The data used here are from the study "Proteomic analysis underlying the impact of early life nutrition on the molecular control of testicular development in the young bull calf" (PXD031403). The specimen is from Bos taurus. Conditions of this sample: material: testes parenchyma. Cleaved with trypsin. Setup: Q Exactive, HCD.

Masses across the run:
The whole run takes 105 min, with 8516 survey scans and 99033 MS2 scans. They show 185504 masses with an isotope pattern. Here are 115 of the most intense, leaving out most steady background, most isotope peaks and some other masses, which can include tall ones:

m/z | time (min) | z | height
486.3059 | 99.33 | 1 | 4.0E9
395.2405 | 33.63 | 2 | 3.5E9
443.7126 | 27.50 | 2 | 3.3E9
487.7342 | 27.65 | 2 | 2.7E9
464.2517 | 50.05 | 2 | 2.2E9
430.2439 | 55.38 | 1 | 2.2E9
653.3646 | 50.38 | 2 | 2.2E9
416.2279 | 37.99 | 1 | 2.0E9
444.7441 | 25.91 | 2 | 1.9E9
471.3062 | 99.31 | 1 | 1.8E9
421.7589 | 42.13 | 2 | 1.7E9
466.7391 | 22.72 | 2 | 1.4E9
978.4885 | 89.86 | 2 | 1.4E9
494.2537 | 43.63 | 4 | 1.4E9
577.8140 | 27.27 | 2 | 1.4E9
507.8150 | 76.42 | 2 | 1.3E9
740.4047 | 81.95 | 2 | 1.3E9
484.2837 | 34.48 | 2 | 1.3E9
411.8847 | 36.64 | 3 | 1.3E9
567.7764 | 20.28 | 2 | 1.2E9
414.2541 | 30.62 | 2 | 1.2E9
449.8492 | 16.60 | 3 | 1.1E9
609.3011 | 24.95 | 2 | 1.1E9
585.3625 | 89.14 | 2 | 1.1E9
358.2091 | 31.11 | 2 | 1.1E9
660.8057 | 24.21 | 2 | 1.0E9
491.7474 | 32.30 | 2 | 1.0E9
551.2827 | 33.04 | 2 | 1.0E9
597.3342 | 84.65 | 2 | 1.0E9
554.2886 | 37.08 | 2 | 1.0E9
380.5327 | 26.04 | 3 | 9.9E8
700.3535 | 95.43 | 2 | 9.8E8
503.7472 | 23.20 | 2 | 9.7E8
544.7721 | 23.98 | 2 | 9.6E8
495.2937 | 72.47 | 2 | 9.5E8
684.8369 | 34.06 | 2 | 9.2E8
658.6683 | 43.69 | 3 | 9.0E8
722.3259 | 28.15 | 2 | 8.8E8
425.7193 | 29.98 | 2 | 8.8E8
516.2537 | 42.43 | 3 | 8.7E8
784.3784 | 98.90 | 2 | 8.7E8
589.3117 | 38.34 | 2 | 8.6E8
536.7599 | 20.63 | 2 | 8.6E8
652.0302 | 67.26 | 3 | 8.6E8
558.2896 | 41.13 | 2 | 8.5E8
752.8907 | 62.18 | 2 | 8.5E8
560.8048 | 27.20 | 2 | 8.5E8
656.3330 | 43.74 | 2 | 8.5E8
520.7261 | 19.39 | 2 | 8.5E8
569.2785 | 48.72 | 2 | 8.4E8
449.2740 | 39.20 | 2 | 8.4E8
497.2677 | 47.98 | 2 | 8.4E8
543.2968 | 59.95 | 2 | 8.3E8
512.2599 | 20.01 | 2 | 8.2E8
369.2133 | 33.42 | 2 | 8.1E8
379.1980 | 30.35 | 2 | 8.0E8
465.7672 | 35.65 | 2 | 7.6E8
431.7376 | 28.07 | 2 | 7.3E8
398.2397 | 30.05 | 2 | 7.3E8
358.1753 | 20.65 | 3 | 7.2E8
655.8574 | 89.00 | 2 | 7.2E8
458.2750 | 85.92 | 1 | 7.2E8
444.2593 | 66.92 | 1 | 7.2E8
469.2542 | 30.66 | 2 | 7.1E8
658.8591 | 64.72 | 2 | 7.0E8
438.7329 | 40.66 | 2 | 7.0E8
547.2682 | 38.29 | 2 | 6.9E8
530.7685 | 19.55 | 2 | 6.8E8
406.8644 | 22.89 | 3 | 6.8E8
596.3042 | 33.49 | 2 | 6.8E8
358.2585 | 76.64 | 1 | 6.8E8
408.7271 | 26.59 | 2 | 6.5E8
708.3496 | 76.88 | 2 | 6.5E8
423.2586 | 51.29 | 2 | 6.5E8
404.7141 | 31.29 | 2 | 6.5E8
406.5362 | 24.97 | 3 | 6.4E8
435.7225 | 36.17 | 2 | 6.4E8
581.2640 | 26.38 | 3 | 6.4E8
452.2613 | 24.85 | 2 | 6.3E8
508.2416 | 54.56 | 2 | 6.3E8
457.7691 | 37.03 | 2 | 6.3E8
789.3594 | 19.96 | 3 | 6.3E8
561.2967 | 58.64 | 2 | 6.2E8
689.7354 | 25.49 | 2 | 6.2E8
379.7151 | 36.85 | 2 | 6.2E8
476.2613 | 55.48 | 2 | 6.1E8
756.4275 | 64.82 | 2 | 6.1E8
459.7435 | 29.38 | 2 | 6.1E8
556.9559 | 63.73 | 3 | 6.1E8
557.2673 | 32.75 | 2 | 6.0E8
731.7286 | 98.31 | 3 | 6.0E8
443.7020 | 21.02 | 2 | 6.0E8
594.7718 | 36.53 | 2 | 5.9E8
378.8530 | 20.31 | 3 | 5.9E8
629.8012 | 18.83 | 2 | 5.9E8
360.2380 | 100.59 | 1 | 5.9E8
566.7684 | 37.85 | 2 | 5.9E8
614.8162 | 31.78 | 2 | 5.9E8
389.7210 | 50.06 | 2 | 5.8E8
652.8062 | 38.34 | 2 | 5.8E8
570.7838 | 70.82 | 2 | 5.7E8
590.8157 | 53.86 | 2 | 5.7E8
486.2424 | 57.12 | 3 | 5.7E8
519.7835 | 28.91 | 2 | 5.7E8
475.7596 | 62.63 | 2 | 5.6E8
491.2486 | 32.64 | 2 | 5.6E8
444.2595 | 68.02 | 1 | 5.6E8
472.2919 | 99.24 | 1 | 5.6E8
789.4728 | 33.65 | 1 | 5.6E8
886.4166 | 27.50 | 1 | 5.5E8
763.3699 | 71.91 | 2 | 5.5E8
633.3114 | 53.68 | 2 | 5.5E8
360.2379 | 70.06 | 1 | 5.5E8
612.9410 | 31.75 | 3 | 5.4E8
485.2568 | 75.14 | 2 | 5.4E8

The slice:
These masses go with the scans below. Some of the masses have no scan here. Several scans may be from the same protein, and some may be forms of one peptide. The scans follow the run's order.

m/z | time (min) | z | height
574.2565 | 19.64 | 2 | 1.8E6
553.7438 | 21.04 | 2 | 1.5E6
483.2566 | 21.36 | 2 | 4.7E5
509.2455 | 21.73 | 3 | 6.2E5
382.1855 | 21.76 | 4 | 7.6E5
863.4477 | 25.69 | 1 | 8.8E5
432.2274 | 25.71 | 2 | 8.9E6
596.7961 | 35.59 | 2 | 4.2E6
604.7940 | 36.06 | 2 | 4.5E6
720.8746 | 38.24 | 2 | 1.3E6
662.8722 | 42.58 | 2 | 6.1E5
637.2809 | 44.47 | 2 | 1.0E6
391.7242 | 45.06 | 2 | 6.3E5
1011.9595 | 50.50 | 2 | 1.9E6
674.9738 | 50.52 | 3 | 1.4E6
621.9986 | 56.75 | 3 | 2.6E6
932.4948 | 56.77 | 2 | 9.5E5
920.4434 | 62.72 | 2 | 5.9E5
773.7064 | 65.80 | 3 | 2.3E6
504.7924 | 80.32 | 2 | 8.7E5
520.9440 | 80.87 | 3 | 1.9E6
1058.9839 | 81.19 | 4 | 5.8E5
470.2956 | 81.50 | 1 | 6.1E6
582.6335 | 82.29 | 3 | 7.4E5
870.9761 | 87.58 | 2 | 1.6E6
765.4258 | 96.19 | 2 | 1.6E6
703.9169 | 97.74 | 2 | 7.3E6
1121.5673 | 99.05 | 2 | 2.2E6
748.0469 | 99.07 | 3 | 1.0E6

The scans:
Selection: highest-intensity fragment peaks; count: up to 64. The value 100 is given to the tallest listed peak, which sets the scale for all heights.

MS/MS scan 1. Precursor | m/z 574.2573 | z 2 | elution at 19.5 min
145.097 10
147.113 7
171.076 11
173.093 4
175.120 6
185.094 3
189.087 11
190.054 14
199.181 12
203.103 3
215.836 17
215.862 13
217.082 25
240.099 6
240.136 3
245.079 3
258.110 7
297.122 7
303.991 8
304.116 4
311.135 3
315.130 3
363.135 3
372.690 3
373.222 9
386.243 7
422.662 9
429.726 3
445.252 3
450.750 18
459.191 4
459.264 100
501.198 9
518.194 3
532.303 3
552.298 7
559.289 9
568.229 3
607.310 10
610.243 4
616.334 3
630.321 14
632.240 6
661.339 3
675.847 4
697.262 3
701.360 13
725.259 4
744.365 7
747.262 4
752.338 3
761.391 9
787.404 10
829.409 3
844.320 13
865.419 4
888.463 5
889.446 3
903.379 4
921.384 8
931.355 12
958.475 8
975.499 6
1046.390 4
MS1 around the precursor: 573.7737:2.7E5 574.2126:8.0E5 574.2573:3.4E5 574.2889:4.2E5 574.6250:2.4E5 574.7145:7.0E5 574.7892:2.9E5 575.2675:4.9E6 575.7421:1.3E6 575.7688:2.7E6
Fragment assignments:
175.120  y1 +R
373.222  y3 +PT
559.289  y5 +GE
630.321  y6 +A
701.360  y7 +A
829.409  y8 +Q
958.475  y9 +E
190.054  b1 +(+42.01)-M(+15.99)
518.194  b4 +EQA
Ranked matches:
  (+42.01)-M(+15.99)EQAAGEPTR [90%]
Source protein: Sterol-4-alpha-carboxylate 3-dehydrogenase, decarboxylating (NSDHL, Q3ZBE9)
Likely interfering peptide: ATQAHENIIHSSGATGK (3+, m/z 574.62): y1 147.113, b2 173.093, y7 607.310, y8 744.365, b7 752.338, b8 865.419

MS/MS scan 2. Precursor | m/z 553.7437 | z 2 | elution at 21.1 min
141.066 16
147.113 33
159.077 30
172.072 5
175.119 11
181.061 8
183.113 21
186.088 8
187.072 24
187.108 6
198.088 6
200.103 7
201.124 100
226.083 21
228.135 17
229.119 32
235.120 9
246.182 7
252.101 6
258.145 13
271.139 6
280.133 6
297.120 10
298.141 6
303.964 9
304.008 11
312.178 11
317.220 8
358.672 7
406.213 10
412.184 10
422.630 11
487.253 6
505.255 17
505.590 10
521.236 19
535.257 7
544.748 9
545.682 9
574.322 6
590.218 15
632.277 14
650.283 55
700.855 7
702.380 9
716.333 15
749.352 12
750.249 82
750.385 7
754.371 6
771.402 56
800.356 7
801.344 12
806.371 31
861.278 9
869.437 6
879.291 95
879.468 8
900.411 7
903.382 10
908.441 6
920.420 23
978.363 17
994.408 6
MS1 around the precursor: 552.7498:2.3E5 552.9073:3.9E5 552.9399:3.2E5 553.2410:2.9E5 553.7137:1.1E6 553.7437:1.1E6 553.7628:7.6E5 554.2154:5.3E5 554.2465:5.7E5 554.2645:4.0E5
Fragment assignments:
147.113  y1 +K
246.182  y2 +V
406.213  y3 +C(+57.02)
521.236  y4 +D
650.283  y5 +E
749.352  y6 +V
806.371  y7 +G
920.420  y8 +N
187.072  b2 +GE
632.277  y5-H2O
903.382  y8-NH3
159.077  a2
271.139  NGV internal
Ranked matches:
  GENGVEDC(+57.02)VK [99%]
Source protein: Isoleucine--tRNA ligase, cytoplasmic (IARS1, A0AAA9TK25)

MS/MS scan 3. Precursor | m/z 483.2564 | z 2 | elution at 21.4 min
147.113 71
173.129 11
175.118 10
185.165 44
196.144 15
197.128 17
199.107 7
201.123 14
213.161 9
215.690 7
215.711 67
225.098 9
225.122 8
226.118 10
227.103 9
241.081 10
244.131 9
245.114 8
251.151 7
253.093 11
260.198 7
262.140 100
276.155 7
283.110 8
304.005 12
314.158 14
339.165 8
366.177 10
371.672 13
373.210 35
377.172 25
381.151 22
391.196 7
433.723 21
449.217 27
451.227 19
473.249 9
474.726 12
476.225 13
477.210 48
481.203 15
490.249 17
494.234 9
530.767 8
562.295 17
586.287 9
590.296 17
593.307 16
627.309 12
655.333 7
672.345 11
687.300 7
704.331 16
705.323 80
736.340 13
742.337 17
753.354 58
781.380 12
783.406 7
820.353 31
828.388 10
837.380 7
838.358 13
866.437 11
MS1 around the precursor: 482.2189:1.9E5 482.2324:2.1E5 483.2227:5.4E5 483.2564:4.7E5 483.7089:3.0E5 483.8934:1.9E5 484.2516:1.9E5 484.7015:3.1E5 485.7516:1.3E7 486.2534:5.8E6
Fragment assignments:
147.113  y1 +K
276.155  y2 +E
373.210  y3 +P
753.354  y7
866.437  y8 +L
433.723  y8^2+
213.161  b2 +VL
593.307  b6
672.345  b7-H2O
185.165  a2
381.151  GAHD internal
Ranked matches:
  VLGAHDPEK [95%]
Source protein: Sterol-4-alpha-carboxylate 3-dehydrogenase, decarboxylating (NSDHL, Q3ZBE9)

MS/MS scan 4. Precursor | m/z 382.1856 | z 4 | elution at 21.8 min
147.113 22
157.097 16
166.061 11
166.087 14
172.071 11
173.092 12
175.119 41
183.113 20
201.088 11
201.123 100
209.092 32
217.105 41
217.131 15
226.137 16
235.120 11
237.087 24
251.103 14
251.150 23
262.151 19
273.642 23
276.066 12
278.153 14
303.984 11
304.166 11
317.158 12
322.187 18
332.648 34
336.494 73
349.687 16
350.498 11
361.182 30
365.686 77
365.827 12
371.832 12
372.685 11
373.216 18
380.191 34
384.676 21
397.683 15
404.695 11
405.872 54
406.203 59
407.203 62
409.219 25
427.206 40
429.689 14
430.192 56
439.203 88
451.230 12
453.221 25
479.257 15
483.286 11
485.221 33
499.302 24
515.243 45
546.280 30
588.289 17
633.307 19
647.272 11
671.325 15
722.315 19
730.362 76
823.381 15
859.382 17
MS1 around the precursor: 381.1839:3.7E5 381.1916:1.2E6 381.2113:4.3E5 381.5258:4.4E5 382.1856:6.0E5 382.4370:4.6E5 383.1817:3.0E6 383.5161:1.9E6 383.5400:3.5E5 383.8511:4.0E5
Fragment assignments:
175.119  y1 +R
322.187  y2 +F
451.230  y3 +E
588.289  y4 +H
485.221  y7^2+ +PHM(+15.99)
671.325  y5-CH4SO
453.221  y7-CH4SO^2+
201.123  a2
Ranked matches:
  DLEAKPHM(+15.99)HEFR [90%]
Source protein: procollagen-proline 3-dioxygenase (P3H1, A4FUY3)
Likely interfering peptide: NGVM(+15.99)PSHFSR (3+, m/z 383.18): b2 172.071, y2 262.151, y3 409.219, y4 546.280, y5 633.307, y6 730.362

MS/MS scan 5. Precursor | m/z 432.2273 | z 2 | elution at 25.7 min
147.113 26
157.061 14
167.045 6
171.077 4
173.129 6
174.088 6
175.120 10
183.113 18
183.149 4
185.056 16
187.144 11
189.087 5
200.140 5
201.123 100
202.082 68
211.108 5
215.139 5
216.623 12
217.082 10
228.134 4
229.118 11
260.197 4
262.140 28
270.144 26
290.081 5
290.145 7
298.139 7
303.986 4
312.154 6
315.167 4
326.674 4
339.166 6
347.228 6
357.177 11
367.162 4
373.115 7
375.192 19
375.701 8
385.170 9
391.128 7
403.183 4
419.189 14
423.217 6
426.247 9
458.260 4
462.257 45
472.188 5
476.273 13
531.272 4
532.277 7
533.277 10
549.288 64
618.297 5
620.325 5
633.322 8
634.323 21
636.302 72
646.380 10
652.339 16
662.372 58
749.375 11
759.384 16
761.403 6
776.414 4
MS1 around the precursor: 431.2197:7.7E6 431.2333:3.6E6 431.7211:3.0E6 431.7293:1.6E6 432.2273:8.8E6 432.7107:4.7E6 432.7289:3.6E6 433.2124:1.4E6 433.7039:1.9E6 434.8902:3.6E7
Fragment assignments:
147.113  y1 +K
262.140  y2 +D
462.257  y4 +SL
549.288  y5 +S
662.372  y6 +L
776.414  y7 +N
202.082  b2 +SN
315.167  b3 +L
759.384  y7-NH3
185.056  b2-NH3
298.139  b3-NH3
385.170  b4-NH3
174.088  a2
403.183  SSLD internal
Ranked matches:
  SNLSSLDK [98%]
Source protein: Gamma-glutamylcyclotransferase (GGCT, Q32LE4)

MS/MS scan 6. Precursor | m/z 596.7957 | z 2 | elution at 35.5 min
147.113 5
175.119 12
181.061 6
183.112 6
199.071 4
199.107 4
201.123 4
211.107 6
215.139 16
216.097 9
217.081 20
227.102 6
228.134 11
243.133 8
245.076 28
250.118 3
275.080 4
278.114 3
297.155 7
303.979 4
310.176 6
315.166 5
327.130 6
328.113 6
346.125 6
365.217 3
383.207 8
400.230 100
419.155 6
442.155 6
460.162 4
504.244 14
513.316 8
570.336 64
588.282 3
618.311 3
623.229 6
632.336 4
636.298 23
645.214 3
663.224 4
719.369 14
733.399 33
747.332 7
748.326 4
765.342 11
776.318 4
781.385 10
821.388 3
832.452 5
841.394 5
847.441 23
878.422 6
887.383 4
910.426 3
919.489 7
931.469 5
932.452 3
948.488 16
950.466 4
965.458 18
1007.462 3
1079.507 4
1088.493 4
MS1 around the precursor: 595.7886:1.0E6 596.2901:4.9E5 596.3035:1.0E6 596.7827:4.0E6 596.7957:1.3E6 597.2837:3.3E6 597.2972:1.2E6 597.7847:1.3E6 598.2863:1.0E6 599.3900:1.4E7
Fragment assignments:
147.113  y1 +K
310.176  y2 +Y
636.298  y5 +PND
765.342  y6 +E
878.422  y7 +I
965.458  y8 +S
1079.507  y9 +N
228.134  b2 +LN
315.166  b3 +S
747.332  y6-H2O
211.107  b2-NH3
297.155  b3-H2O
588.282  parent-NH3^2+
Ranked matches:
  LNSIEPNDYK [99%]
Source protein: Gamma-glutamylcyclotransferase (GGCT, Q32LE4)
Likely interfering peptide: DETNYGIPQR (2+, m/z 596.78): y1 175.119, b2 245.076, b3 346.125, y3 400.230, y4 513.316, y5 570.336, b5 623.229, y6 733.399, y7 847.441, y8 948.488

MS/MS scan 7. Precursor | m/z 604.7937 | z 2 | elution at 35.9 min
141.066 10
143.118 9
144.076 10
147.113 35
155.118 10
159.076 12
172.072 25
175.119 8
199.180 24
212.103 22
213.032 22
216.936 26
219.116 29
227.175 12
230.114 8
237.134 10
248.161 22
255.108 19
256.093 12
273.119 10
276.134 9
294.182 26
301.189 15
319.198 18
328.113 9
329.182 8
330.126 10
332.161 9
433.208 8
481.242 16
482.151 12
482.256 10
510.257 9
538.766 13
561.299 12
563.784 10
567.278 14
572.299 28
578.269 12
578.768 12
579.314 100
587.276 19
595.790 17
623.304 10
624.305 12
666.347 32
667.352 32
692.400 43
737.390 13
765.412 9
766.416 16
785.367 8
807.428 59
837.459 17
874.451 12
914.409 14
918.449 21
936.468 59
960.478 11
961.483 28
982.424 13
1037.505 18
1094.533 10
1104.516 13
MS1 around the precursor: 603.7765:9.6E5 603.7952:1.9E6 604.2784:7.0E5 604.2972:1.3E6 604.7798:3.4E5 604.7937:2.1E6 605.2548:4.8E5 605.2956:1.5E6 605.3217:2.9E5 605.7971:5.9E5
Fragment assignments:
147.113  y1 +K
248.161  y2 +T
319.198  y3 +A
482.256  y4 +Y
579.314  y5 +P
692.400  y6 +L
807.428  y7 +D
936.468  y8 +E
1037.505  y9 +T
1094.533  y10 +G
172.072  b2 +NG
273.119  b3 +T
301.189  y3-H2O
561.299  y5-H2O
918.449  y8-H2O
510.257  y9-H2O^2+
538.766  y10-H2O^2+
255.108  b3-H2O
256.093  b3-NH3
144.076  a2
595.790  parent-H2O^2+
141.066  GT-H2O internal
159.076  GT internal
332.161  PYA internal
433.208  PYAT internal
Ranked matches:
  NGTEDLPYATK [99%]
Source protein: Sterol-4-alpha-carboxylate 3-dehydrogenase, decarboxylating (NSDHL, Q3ZBE9)

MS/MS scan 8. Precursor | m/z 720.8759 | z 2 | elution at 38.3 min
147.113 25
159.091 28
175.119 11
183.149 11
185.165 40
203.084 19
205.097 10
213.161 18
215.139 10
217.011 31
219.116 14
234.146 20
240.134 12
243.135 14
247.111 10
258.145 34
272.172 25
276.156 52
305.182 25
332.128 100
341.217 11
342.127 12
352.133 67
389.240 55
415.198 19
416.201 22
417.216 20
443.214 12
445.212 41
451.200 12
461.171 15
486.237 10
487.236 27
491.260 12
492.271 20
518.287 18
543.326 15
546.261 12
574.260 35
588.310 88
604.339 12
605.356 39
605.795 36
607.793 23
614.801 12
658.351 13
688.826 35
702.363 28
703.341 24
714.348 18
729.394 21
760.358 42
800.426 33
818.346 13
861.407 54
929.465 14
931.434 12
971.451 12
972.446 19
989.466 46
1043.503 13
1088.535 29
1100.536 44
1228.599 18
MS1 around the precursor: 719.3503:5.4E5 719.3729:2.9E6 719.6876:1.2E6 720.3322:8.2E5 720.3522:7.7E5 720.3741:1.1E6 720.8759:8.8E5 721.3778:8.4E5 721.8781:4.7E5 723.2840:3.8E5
Fragment assignments:
175.119  y1 +R
272.172  y2 +P
543.326  y5 +TGL
658.351  y6 +D
729.394  y7 +A
800.426  y8 +A
929.465  y9 +E
1043.503  y10 +N
1100.536  y11 +G
1228.599  y12 +Q
614.801  y12^2+
213.161  b2 +VI
341.217  b3 +Q
605.795  y12-H2O^2+
185.165  a2
Ranked matches:
  VIQGNEAADTGLPR [99%]
Source protein: Synaptopodin-2 (SYNPO2, A0AAA9SG98)

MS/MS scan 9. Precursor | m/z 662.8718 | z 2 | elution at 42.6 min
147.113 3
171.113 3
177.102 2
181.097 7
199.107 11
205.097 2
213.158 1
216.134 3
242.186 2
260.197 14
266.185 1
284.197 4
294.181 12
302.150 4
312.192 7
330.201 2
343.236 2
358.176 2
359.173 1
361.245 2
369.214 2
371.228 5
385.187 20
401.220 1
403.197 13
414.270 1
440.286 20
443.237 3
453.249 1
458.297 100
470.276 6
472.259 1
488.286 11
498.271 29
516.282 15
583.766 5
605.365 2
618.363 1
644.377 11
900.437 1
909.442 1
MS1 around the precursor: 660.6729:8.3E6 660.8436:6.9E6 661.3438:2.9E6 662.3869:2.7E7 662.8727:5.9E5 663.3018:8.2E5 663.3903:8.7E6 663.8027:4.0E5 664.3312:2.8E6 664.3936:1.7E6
Fragment assignments:
401.220  y3 +EPR
900.437  y7
213.158  b2 +VL
Ranked matches:
  VLIVYAHQEPR [60%]
Source protein: Ribosyldihydronicotinamide dehydrogenase [quinone] (NQO2, Q3SZT2), if the peptide is right

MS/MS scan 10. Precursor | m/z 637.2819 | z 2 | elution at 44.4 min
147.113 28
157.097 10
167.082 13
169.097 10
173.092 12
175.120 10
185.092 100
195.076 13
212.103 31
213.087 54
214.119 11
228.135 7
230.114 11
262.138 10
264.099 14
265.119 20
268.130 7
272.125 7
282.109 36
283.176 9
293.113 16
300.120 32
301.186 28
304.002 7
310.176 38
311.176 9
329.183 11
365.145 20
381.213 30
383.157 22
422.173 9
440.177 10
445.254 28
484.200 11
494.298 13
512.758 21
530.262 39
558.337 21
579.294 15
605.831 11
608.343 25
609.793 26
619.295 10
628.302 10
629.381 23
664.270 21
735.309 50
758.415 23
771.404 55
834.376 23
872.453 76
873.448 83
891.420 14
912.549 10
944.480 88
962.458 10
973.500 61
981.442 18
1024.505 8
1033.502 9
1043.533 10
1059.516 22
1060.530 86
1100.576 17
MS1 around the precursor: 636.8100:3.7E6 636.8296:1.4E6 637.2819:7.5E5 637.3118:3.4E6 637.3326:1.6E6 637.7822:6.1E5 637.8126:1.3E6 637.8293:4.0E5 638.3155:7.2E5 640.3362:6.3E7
Fragment assignments:
175.120  y1 +R
664.270  y5
735.309  y6 +A
834.376  y7 +V
981.442  y8 +F
293.113  b2 +EY
440.177  b3 +F
422.173  b3-H2O
265.119  a2
Ranked matches:
  EYFVAAEEC(+57.02)R [90%]
Source protein: procollagen-proline 3-dioxygenase (P3H1, A4FUY3)
Likely interfering peptide: DPSTTYNLAYK (2+, m/z 636.81): y1 147.113, b2 213.087, b3 300.120, y2 310.176, y3 381.213, y4 494.298, y5 608.343, y6 771.404, y7 872.453, y8 973.500, y9 1060.530

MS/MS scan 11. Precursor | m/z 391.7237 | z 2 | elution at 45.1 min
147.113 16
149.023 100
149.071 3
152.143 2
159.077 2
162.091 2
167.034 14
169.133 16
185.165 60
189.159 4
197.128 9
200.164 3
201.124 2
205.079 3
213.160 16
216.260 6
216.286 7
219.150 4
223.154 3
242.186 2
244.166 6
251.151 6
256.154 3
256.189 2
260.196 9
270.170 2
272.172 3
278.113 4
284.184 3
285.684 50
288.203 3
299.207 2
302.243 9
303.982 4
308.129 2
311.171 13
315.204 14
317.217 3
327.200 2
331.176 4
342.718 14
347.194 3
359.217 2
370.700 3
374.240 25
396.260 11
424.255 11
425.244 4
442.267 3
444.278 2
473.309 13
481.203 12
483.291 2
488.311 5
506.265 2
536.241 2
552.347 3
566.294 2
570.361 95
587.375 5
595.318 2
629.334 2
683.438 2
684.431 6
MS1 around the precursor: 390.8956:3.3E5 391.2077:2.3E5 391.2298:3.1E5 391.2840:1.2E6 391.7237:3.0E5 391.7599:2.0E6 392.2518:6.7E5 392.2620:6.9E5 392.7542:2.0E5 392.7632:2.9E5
Fragment assignments: none made
Ranked matches: not identified

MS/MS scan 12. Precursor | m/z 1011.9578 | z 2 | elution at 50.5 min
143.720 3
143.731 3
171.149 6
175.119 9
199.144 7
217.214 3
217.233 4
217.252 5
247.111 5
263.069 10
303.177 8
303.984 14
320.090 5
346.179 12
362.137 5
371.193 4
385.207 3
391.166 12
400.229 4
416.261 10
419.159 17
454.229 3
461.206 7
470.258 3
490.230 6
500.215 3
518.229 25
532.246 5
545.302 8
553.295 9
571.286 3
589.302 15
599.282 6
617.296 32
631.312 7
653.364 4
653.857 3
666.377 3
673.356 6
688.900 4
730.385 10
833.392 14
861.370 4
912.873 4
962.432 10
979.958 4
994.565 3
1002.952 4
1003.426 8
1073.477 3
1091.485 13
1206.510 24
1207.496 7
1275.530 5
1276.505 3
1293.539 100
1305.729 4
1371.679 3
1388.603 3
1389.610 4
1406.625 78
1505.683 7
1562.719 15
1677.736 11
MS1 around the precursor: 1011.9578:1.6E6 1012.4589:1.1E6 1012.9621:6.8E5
Fragment assignments:
175.119  y1 +R
303.177  y2 +Q
416.261  y3 +L
545.302  y4 +E
673.356  y5 +Q
833.392  y6 +C(+57.02)
962.432  y7 +E
1091.485  y8 +E
1206.510  y9 +D
1293.539  y10 +S
1406.625  y11 +I
1505.683  y12 +V
1562.719  y13 +G
1677.736  y14 +D
199.144  b2 +VV
346.179  b3 +M(+15.99)
461.206  b4 +D
518.229  b5 +G
617.296  b6 +V
730.385  b7 +I
1073.477  y8-H2O
1275.530  y10-H2O
1276.505  y10-NH3
1388.603  y11-H2O
1389.610  y11-NH3
454.229  b5-CH4SO
500.215  b5-H2O
553.295  b6-CH4SO
599.282  b6-H2O
666.377  b7-CH4SO
171.149  a2
490.230  a5
589.302  a6
979.958  parent-CH4SO^2+
1002.952  parent-H2O^2+
247.111  VM(+15.99) internal
263.069  M(+15.99)D internal
320.090  M(+15.99)DG internal
362.137  VM(+15.99)D internal
371.193  QEL internal
385.207  DGVI internal
419.159  VM(+15.99)DG internal
Ranked matches:
  VVM(+15.99)DGVISDEEC(+57.02)QELQR [99%]
Source protein: procollagen-proline 3-dioxygenase (P3H1, A4FUY3)

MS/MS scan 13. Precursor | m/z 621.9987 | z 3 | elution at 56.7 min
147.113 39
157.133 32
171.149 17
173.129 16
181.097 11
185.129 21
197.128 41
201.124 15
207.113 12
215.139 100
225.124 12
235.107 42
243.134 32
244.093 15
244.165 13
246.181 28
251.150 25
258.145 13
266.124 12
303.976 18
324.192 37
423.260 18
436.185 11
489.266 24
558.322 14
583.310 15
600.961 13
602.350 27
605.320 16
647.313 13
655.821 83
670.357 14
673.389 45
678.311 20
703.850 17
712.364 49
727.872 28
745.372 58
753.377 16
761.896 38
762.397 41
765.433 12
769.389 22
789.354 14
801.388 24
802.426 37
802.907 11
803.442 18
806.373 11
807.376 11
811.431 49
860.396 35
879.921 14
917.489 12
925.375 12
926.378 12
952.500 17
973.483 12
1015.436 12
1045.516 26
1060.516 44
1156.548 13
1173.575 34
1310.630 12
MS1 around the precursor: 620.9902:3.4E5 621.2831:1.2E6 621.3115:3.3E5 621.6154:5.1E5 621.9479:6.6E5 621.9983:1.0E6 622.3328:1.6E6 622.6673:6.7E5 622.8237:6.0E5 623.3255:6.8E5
Fragment assignments:
147.113  y1 +K
246.181  y2 +V
489.266  y4 +NE
602.350  y5 +L
673.389  y6 +A
802.426  y7 +E
1045.516  y9 +DQ
1173.575  y10 +Q
1310.630  y11 +H
655.821  y11^2+
712.364  y12^2+ +I
761.896  y13^2+ +V
811.431  y14^2+ +V
243.134  b2 +EI
1156.548  y10-NH3
647.313  y11-NH3^2+
703.850  y12-NH3^2+
753.377  y13-NH3^2+
225.124  b2-H2O
324.192  b3-H2O
423.260  b4-H2O
801.388  b14-NH3^2+
215.139  a2
244.093  QD internal
251.150  IH internal
266.124  HQ internal
762.397  y13^2+ 13C
Ranked matches:
  EIVVIHQDQEALNEVK [99%]
Source protein: Isoleucine--tRNA ligase, cytoplasmic (IARS1, A0AAA9TK25)
Likely interfering peptide: ALSLDPDSGELK (2+, m/z 622.82): b2 185.129, y7 745.372, y8 860.396, y9 973.483, y10 1060.516

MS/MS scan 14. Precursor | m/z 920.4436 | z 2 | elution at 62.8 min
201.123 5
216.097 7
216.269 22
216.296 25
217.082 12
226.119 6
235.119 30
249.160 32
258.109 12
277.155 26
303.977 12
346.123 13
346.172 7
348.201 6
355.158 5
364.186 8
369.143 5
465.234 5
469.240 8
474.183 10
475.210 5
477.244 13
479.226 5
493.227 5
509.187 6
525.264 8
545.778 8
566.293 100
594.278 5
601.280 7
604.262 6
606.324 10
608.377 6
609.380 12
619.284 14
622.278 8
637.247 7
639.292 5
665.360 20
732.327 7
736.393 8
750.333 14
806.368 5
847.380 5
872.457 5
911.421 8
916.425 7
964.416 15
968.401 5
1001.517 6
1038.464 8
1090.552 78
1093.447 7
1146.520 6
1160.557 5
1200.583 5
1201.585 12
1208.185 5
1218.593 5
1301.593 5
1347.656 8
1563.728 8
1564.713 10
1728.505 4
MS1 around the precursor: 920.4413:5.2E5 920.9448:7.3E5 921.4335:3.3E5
Fragment assignments:
469.240  y4
566.293  y5 +P
665.360  y6 +V
736.393  y7 +A
1090.552  y10 +PQE
545.778  y10^2+
1347.656  y12 +EQ
1563.728  y14 +SE
277.155  b2 +LY
364.186  b3 +S
493.227  b4 +E
622.278  b5 +E
750.333  b6 +Q
847.380  b7 +P
1201.585  y11-NH3
346.172  b3-H2O
604.262  b5-H2O
732.327  b6-H2O
249.160  a2
465.234  a4
594.278  a5
217.082  SE internal
226.119  QP internal
235.119  PH internal
258.109  EQ internal
346.123  SEE internal
348.201  PHL internal
355.158  EQP internal
474.183  SEEQ internal
477.244  PHLE internal
509.187  YSEE internal
525.264  PQEAV internal
Ranked matches:
  LYSEEQPQEAVPHLEA [99%]
Source protein: procollagen-proline 3-dioxygenase (P3H1, A4FUY3)

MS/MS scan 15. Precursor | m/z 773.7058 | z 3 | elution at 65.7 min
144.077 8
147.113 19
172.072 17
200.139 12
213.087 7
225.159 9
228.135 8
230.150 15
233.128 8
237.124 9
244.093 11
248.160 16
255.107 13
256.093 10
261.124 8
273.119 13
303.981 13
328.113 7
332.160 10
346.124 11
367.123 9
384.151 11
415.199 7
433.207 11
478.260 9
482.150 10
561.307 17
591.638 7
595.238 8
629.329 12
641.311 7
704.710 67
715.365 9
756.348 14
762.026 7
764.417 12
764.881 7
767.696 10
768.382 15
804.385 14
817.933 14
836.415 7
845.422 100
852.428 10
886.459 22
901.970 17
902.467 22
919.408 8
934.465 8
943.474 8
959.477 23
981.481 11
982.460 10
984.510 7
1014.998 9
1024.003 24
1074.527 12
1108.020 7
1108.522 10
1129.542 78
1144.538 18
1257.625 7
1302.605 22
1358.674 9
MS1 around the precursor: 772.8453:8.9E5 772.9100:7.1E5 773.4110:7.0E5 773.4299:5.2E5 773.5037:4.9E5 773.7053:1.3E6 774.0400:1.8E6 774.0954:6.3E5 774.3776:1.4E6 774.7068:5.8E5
Against scan 7, this peptide measures about 1110.52 Da heavier. Recurring here: scan 7's b2, b3, y1 and y2.
Fragment assignments:
147.113  y1 +K
248.160  y2 +T
478.260  y4 +TE
641.311  y5 +Y
804.385  y6 +Y
919.408  y7 +D
1129.542  y9 +PI
1257.625  y10 +K
629.329  y10^2+
1358.674  y11 +T
715.365  y12^2+ +A
845.422  y14^2+ +PY
901.970  y15^2+ +L
959.477  y16^2+ +D
1024.003  y17^2+ +E
1074.527  y18^2+ +T
172.072  b2 +NG
273.119  b3 +T
230.150  y2-H2O
836.415  y14-H2O^2+
1014.998  y17-H2O^2+
255.107  b3-H2O
256.093  b3-NH3
384.151  b4-H2O
144.077  a2
767.696  parent-H2O^3+
233.128  PY-CO internal
261.124  PY internal
328.113  TED-H2O internal
332.160  PYA internal
346.124  TED internal
433.207  PYAT internal
561.307  PYATK internal
902.467  y15^2+ 13C
Ranked matches:
  NGTEDLPYATKPIDYYTETK [99%]
Source protein: Sterol-4-alpha-carboxylate 3-dehydrogenase, decarboxylating (NSDHL, Q3ZBE9)

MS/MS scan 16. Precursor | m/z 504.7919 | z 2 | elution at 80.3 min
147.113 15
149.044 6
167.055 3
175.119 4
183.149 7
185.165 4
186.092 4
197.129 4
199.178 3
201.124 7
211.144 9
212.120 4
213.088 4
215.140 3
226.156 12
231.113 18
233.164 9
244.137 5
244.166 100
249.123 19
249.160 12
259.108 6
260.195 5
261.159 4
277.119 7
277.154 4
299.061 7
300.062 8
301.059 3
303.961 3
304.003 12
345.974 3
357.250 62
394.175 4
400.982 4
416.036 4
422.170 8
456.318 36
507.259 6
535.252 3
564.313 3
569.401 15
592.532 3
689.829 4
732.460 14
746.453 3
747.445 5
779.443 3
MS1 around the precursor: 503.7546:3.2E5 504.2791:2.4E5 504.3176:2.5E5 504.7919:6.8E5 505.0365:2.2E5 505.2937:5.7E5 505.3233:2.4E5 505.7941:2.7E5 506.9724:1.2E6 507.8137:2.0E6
Fragment assignments:
147.113  y1 +K
260.195  y2 +I
357.250  y3 +P
456.318  y4 +V
569.401  y5 +I
732.460  y6 +Y
277.119  b2 +EF
259.108  b2-H2O
422.170  b3-H2O
535.252  b4-H2O
249.123  a2
Ranked matches:
  EFYIVPIK [99%]
Source protein: Synaptopodin-2 (SYNPO2, A0AAA9SG98)

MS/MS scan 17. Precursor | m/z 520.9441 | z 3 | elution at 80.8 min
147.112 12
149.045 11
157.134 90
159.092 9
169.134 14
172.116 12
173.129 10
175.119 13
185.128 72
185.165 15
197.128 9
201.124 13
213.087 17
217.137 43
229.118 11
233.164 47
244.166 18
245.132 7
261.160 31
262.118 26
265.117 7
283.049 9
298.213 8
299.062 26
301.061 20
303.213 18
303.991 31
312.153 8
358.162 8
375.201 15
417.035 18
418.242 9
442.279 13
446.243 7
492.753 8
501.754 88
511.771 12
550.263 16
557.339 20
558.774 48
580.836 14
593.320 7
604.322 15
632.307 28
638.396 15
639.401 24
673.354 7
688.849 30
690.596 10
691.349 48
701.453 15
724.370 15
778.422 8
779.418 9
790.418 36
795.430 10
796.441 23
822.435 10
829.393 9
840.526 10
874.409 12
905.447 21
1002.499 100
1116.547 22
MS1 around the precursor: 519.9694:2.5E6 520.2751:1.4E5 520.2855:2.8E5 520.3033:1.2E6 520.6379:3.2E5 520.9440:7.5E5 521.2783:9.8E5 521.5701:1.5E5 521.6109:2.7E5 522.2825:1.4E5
Fragment assignments:
147.112  y1 +K
303.213  y2 +R
418.242  y3 +D
604.322  y4 +W
691.349  y5 +S
790.418  y6 +V
905.447  y7 +D
1002.499  y8 +P
501.754  y8^2+
1116.547  y9 +N
558.774  y9^2+
632.307  y10^2+ +F
688.849  y11^2+ +L
724.370  y12^2+ +A
185.128  b2 +LA
298.213  b3 +L
492.753  y8-H2O^2+
550.263  y9-NH3^2+
157.134  a2
213.087  PD internal
233.164  LF-CO internal
261.160  LF internal
262.118  FN internal
312.153  PDV internal
375.201  LFN internal
446.243  ALFN internal
159.092  imm. W
Ranked matches:
  LALFNPDVSWDRK [99%]
Source protein: Cytochrome c oxidase subunit NDUFA4 (NDUFA4, Q01321)

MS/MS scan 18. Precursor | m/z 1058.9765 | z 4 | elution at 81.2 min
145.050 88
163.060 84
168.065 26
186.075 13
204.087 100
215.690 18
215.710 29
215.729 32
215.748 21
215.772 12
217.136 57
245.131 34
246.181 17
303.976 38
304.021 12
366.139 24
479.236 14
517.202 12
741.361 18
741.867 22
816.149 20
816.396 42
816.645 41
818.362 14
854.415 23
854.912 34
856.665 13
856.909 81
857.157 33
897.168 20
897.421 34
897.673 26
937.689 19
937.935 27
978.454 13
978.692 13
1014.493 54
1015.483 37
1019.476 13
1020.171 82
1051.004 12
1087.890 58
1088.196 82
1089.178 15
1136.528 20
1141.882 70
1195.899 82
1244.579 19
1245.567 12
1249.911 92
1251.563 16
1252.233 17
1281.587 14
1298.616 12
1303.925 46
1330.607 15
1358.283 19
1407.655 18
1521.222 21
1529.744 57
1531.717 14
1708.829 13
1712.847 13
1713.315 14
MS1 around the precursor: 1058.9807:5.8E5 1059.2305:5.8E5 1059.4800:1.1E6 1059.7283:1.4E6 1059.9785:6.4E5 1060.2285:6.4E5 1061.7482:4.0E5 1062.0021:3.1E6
Fragment assignments:
818.362  y8
1014.493  y10 +PV
741.867  y14^2+
1708.829  y16 +PE
854.912  y16^2+
1252.233  y34^3+
245.131  b2 +ML
479.236  b4 +FS
1330.607  y25-NH3^2+
217.136  a2
Ranked matches:
  MLFSPEEMDLPHEQPQEAQEGTPEPLQ(+0.98)EPVSSSESGHK [40%]
Source protein: procollagen-proline 3-dioxygenase (P3H1, A4FUY3), if the peptide is right

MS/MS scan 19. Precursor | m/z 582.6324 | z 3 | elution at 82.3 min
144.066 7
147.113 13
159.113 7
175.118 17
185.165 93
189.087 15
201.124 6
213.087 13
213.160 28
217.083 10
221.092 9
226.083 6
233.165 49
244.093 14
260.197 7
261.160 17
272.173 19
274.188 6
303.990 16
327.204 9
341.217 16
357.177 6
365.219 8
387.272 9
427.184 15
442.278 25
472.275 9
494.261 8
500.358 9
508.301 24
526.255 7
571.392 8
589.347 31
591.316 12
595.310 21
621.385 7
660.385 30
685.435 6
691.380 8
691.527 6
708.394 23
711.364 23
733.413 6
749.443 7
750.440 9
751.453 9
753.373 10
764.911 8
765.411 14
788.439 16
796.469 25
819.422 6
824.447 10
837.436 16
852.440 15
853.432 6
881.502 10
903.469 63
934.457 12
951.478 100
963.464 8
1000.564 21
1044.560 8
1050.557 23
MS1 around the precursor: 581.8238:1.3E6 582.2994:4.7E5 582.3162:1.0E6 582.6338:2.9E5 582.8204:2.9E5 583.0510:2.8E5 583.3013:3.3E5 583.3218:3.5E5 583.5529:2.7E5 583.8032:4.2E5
Fragment assignments:
175.118  y1 +R
274.188  y2 +V
508.301  y4 +PH
621.385  y5 +L
881.502  y7 +LM(+15.99)
1044.560  y8 +Y
591.316  y9^2+ +H
691.380  y11^2+ +SI
764.911  y12^2+ +F
217.083  b2 +DT
189.087  a2
765.411  y12^2+ 13C
Ranked matches:
  DTFSIHYLM(+15.99)LPHVR as its M+1 isotope [90%]
Source protein: Isoleucine--tRNA ligase, cytoplasmic (IARS1, A0AAA9TK25)

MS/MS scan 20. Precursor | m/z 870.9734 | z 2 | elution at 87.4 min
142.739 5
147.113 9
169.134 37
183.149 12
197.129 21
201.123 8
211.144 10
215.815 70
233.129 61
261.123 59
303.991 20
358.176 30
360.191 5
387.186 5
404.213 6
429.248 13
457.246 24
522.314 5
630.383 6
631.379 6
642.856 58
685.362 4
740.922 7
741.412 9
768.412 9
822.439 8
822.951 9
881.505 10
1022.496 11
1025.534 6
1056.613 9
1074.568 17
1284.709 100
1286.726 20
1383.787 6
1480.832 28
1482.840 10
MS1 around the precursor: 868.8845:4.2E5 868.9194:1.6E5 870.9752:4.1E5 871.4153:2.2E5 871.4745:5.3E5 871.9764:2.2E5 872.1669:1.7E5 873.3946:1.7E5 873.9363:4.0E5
Fragment assignments:
147.113  y1 +K
404.213  y3 +QE
630.383  y5 +LI
1074.568  y9
1284.709  y11 +PI
642.856  y11^2+
1383.787  y12 +V
1480.832  y13 +P
740.922  y13^2+
822.439  y14^2+ +Y
261.123  b2 +PY
358.176  b3 +P
457.246  b4 +V
387.186  y3-NH3
233.129  a2
429.248  a4
169.134  PV-CO internal
183.149  PI-CO internal
197.129  PV internal
201.123  IS internal
211.144  PI internal
360.191  YPV internal
Ranked matches:
  PYPVPISDEILIQEK [99%]
Source protein: Isoleucine--tRNA ligase, cytoplasmic (IARS1, A0AAA9TK25)

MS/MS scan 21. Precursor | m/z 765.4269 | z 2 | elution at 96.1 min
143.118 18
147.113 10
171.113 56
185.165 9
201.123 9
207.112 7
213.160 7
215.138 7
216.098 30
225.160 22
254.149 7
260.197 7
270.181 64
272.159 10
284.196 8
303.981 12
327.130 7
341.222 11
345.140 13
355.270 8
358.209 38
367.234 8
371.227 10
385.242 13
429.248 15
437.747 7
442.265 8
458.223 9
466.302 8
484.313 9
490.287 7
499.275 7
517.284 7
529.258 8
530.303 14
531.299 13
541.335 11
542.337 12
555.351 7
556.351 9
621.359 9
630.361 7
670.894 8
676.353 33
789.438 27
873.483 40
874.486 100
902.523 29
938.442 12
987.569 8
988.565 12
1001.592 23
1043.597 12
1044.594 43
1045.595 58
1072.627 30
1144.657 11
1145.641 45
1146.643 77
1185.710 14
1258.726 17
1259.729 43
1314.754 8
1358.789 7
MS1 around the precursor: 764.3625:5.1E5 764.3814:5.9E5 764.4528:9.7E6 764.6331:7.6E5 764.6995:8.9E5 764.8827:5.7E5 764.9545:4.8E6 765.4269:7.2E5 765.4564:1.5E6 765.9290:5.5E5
Fragment assignments:
147.113  y1 +K
260.197  y2 +I
490.287  y4 +TE
676.353  y6 +GE
789.438  y7 +L
902.523  y8 +L
1001.592  y9 +V
1072.627  y10 +A
1185.710  y11 +L
1314.754  y12 +E
216.098  b2 +NT
345.140  b3 +E
458.223  b4 +L
529.258  b5 +A
371.227  y3-H2O
327.130  b3-H2O
284.196  LAV internal
Ranked matches:
  NTELAVLLGETEIK [99%]
Source protein: Isoleucine--tRNA ligase, cytoplasmic (IARS1, A0AAA9TK25)
Likely interfering peptide: VAVLTGLPFVTAPNK (2+, m/z 763.95): b2 171.113, b3 270.181, y3 358.209, y4 429.248, b5 484.313, b6 541.335, y8 873.483, y10 1043.597

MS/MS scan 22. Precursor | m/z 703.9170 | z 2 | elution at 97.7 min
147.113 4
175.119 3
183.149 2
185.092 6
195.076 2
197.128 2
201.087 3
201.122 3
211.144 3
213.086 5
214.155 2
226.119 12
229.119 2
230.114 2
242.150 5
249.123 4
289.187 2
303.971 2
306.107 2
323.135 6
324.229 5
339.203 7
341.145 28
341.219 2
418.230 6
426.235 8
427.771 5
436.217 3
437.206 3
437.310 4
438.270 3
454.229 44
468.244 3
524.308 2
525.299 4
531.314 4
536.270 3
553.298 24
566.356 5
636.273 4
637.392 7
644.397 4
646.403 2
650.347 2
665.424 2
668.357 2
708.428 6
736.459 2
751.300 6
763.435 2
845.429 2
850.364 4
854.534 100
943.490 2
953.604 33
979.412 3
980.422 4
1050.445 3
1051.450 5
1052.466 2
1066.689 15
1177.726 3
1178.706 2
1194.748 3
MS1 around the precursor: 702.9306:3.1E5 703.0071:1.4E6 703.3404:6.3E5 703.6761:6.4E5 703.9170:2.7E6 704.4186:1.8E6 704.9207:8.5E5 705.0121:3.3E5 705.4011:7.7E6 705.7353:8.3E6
Fragment assignments:
147.113  y1 +K
289.187  y3 +AA
418.230  y4 +E
531.314  y5 +I
644.397  y6 +L
854.534  y8 +PI
427.771  y8^2+
953.604  y9 +V
1066.689  y10 +L
1194.748  y11 +Q
646.403  y12^2+ +P
213.086  b2 +DP
341.145  b3 +Q
454.229  b4 +L
553.298  b5 +V
650.347  b6 +P
763.435  b7 +I
201.122  y2-NH3
1177.726  y11-NH3
637.392  y12-H2O^2+
195.076  b2-H2O
323.135  b3-H2O
436.217  b4-H2O
437.206  b4-NH3
536.270  b5-NH3
185.092  a2
426.235  a4
525.299  a5
183.149  PI-CO internal
197.128  VP internal
201.087  EA internal
211.144  PI internal
214.155  QL-CO internal
226.119  PQ internal
242.150  QL internal
324.229  PIL internal
339.203  PQL internal
341.219  QLV internal
437.310  PILI internal
438.270  PQLV internal
566.356  PILIE internal
Ranked matches:
  DPQLVPILIEAAK [99%]
Source protein: Sterol-4-alpha-carboxylate 3-dehydrogenase, decarboxylating (NSDHL, Q3ZBE9)

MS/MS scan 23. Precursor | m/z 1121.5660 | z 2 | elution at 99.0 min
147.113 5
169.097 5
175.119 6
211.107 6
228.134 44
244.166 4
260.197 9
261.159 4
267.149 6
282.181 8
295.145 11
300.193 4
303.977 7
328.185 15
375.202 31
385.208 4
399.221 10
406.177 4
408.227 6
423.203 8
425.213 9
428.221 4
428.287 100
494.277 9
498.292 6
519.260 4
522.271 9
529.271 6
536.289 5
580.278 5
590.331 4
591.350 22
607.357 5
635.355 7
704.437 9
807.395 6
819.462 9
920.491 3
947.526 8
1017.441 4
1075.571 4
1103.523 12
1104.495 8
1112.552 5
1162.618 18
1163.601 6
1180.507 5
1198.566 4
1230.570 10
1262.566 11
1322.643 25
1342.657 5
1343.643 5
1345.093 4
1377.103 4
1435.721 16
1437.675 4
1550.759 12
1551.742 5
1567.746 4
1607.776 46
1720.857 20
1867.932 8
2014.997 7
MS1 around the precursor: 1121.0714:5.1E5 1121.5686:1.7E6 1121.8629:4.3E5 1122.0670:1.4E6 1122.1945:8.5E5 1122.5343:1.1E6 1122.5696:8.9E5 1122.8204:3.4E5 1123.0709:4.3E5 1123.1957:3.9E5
Fragment assignments:
147.113  y1 +K
260.197  y2 +L
428.287  y4 +PA
591.350  y5 +Y
704.437  y6 +L
819.462  y7 +D
947.526  y8 +Q
1075.571  y9 +Q
1162.618  y10 +S
1322.643  y11 +C(+57.02)
1435.721  y12 +L
1550.759  y13 +D
1607.776  y14 +G
1720.857  y15 +L
1867.932  y16 +F
2014.997  y17 +F
228.134  b2 +VQ
375.202  b3 +F
522.271  b4 +F
635.355  b5 +L
807.395  b7 +GD
920.491  b8 +L
211.107  b2-NH3
494.277  a4
607.357  a5
1112.552  parent-H2O^2+
169.097  PA internal
261.159  FL internal
267.149  FF-CO internal
282.181  PAL internal
295.145  FF internal
408.227  FFL internal
423.203  QFF internal
536.289  QFFL internal
Ranked matches:
  VQFFLGDLC(+57.02)SQQDLYPALK [99%]
Source protein: Sterol-4-alpha-carboxylate 3-dehydrogenase, decarboxylating (NSDHL, Q3ZBE9)

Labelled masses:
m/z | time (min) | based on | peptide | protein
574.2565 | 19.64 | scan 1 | (+42.01)-M(+15.99)EQAAGEPTR | NSDHL
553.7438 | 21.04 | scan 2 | GENGVEDC(+57.02)VK | IARS1
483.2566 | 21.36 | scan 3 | VLGAHDPEK | NSDHL
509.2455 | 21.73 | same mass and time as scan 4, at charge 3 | DLEAKPHM(+15.99)HEFR | P3H1
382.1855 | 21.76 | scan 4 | DLEAKPHM(+15.99)HEFR | P3H1
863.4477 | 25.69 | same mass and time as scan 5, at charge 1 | SNLSSLDK | GGCT
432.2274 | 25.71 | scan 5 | SNLSSLDK | GGCT
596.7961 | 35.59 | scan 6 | LNSIEPNDYK | GGCT
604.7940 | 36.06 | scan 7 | NGTEDLPYATK | NSDHL
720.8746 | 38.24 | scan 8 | VIQGNEAADTGLPR | SYNPO2
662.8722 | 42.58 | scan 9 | VLIVYAHQEPR (uncertain) | NQO2, if the peptide is right
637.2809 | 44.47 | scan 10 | EYFVAAEEC(+57.02)R | P3H1
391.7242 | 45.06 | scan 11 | unknown | -
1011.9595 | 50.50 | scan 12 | VVM(+15.99)DGVISDEEC(+57.02)QELQR | P3H1
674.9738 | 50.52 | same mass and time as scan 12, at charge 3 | VVM(+15.99)DGVISDEEC(+57.02)QELQR | P3H1
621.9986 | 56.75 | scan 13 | EIVVIHQDQEALNEVK | IARS1
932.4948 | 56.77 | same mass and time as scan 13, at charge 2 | EIVVIHQDQEALNEVK | IARS1
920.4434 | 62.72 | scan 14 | LYSEEQPQEAVPHLEA | P3H1
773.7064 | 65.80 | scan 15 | NGTEDLPYATKPIDYYTETK | NSDHL
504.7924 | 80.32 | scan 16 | EFYIVPIK | SYNPO2
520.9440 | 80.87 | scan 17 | LALFNPDVSWDRK | NDUFA4
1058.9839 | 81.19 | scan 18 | MLFSPEEMDLPHEQPQEAQEGTPEPLQ(+0.98)EPVSSSESGHK (only a guess) | P3H1, if the peptide is right
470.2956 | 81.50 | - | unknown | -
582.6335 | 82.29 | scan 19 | DTFSIHYLM(+15.99)LPHVR as its M+1 isotope | IARS1
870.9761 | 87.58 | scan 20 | PYPVPISDEILIQEK | IARS1
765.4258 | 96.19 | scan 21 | NTELAVLLGETEIK | IARS1
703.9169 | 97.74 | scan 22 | DPQLVPILIEAAK | NSDHL
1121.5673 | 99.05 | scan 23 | VQFFLGDLC(+57.02)SQQDLYPALK | NSDHL
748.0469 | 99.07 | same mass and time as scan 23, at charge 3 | VQFFLGDLC(+57.02)SQQDLYPALK | NSDHL

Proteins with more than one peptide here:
- Scans 1, 3, 7, 15, 22 and 23: 6 peptides of Sterol-4-alpha-carboxylate 3-dehydrogenase, decarboxylating (NSDHL, Q3ZBE9). These scans cover residues 1-10, 61-79, 140-159, 166-174 and 191-203 of its 356 residues.
- Scans 2, 13, 19, 20 and 21: 5 peptides of Isoleucine--tRNA ligase, cytoplasmic (IARS1, A0AAA9TK25). These scans cover residues 760-769, 813-826, 865-880, 1059-1073 and 1142-1155 of its 1278 residues.
- Scans 4, 10, 12 and 14: 4 peptides of procollagen-proline 3-dioxygenase (P3H1, A4FUY3). These scans cover residues 199-210, 215-230, 234-243 and 472-488 of its 736 residues. Scan 18 may belong here too.
- Scans 5 and 6: 2 peptides of Gamma-glutamylcyclotransferase (GGCT, Q32LE4). These scans cover residues 89-96 and 160-169 of its 188 residues.
- Scans 8 and 16: 2 peptides of Synaptopodin-2 (SYNPO2, A0AAA9SG98). These scans cover residues 130-137 and 266-279 of its 1260 residues.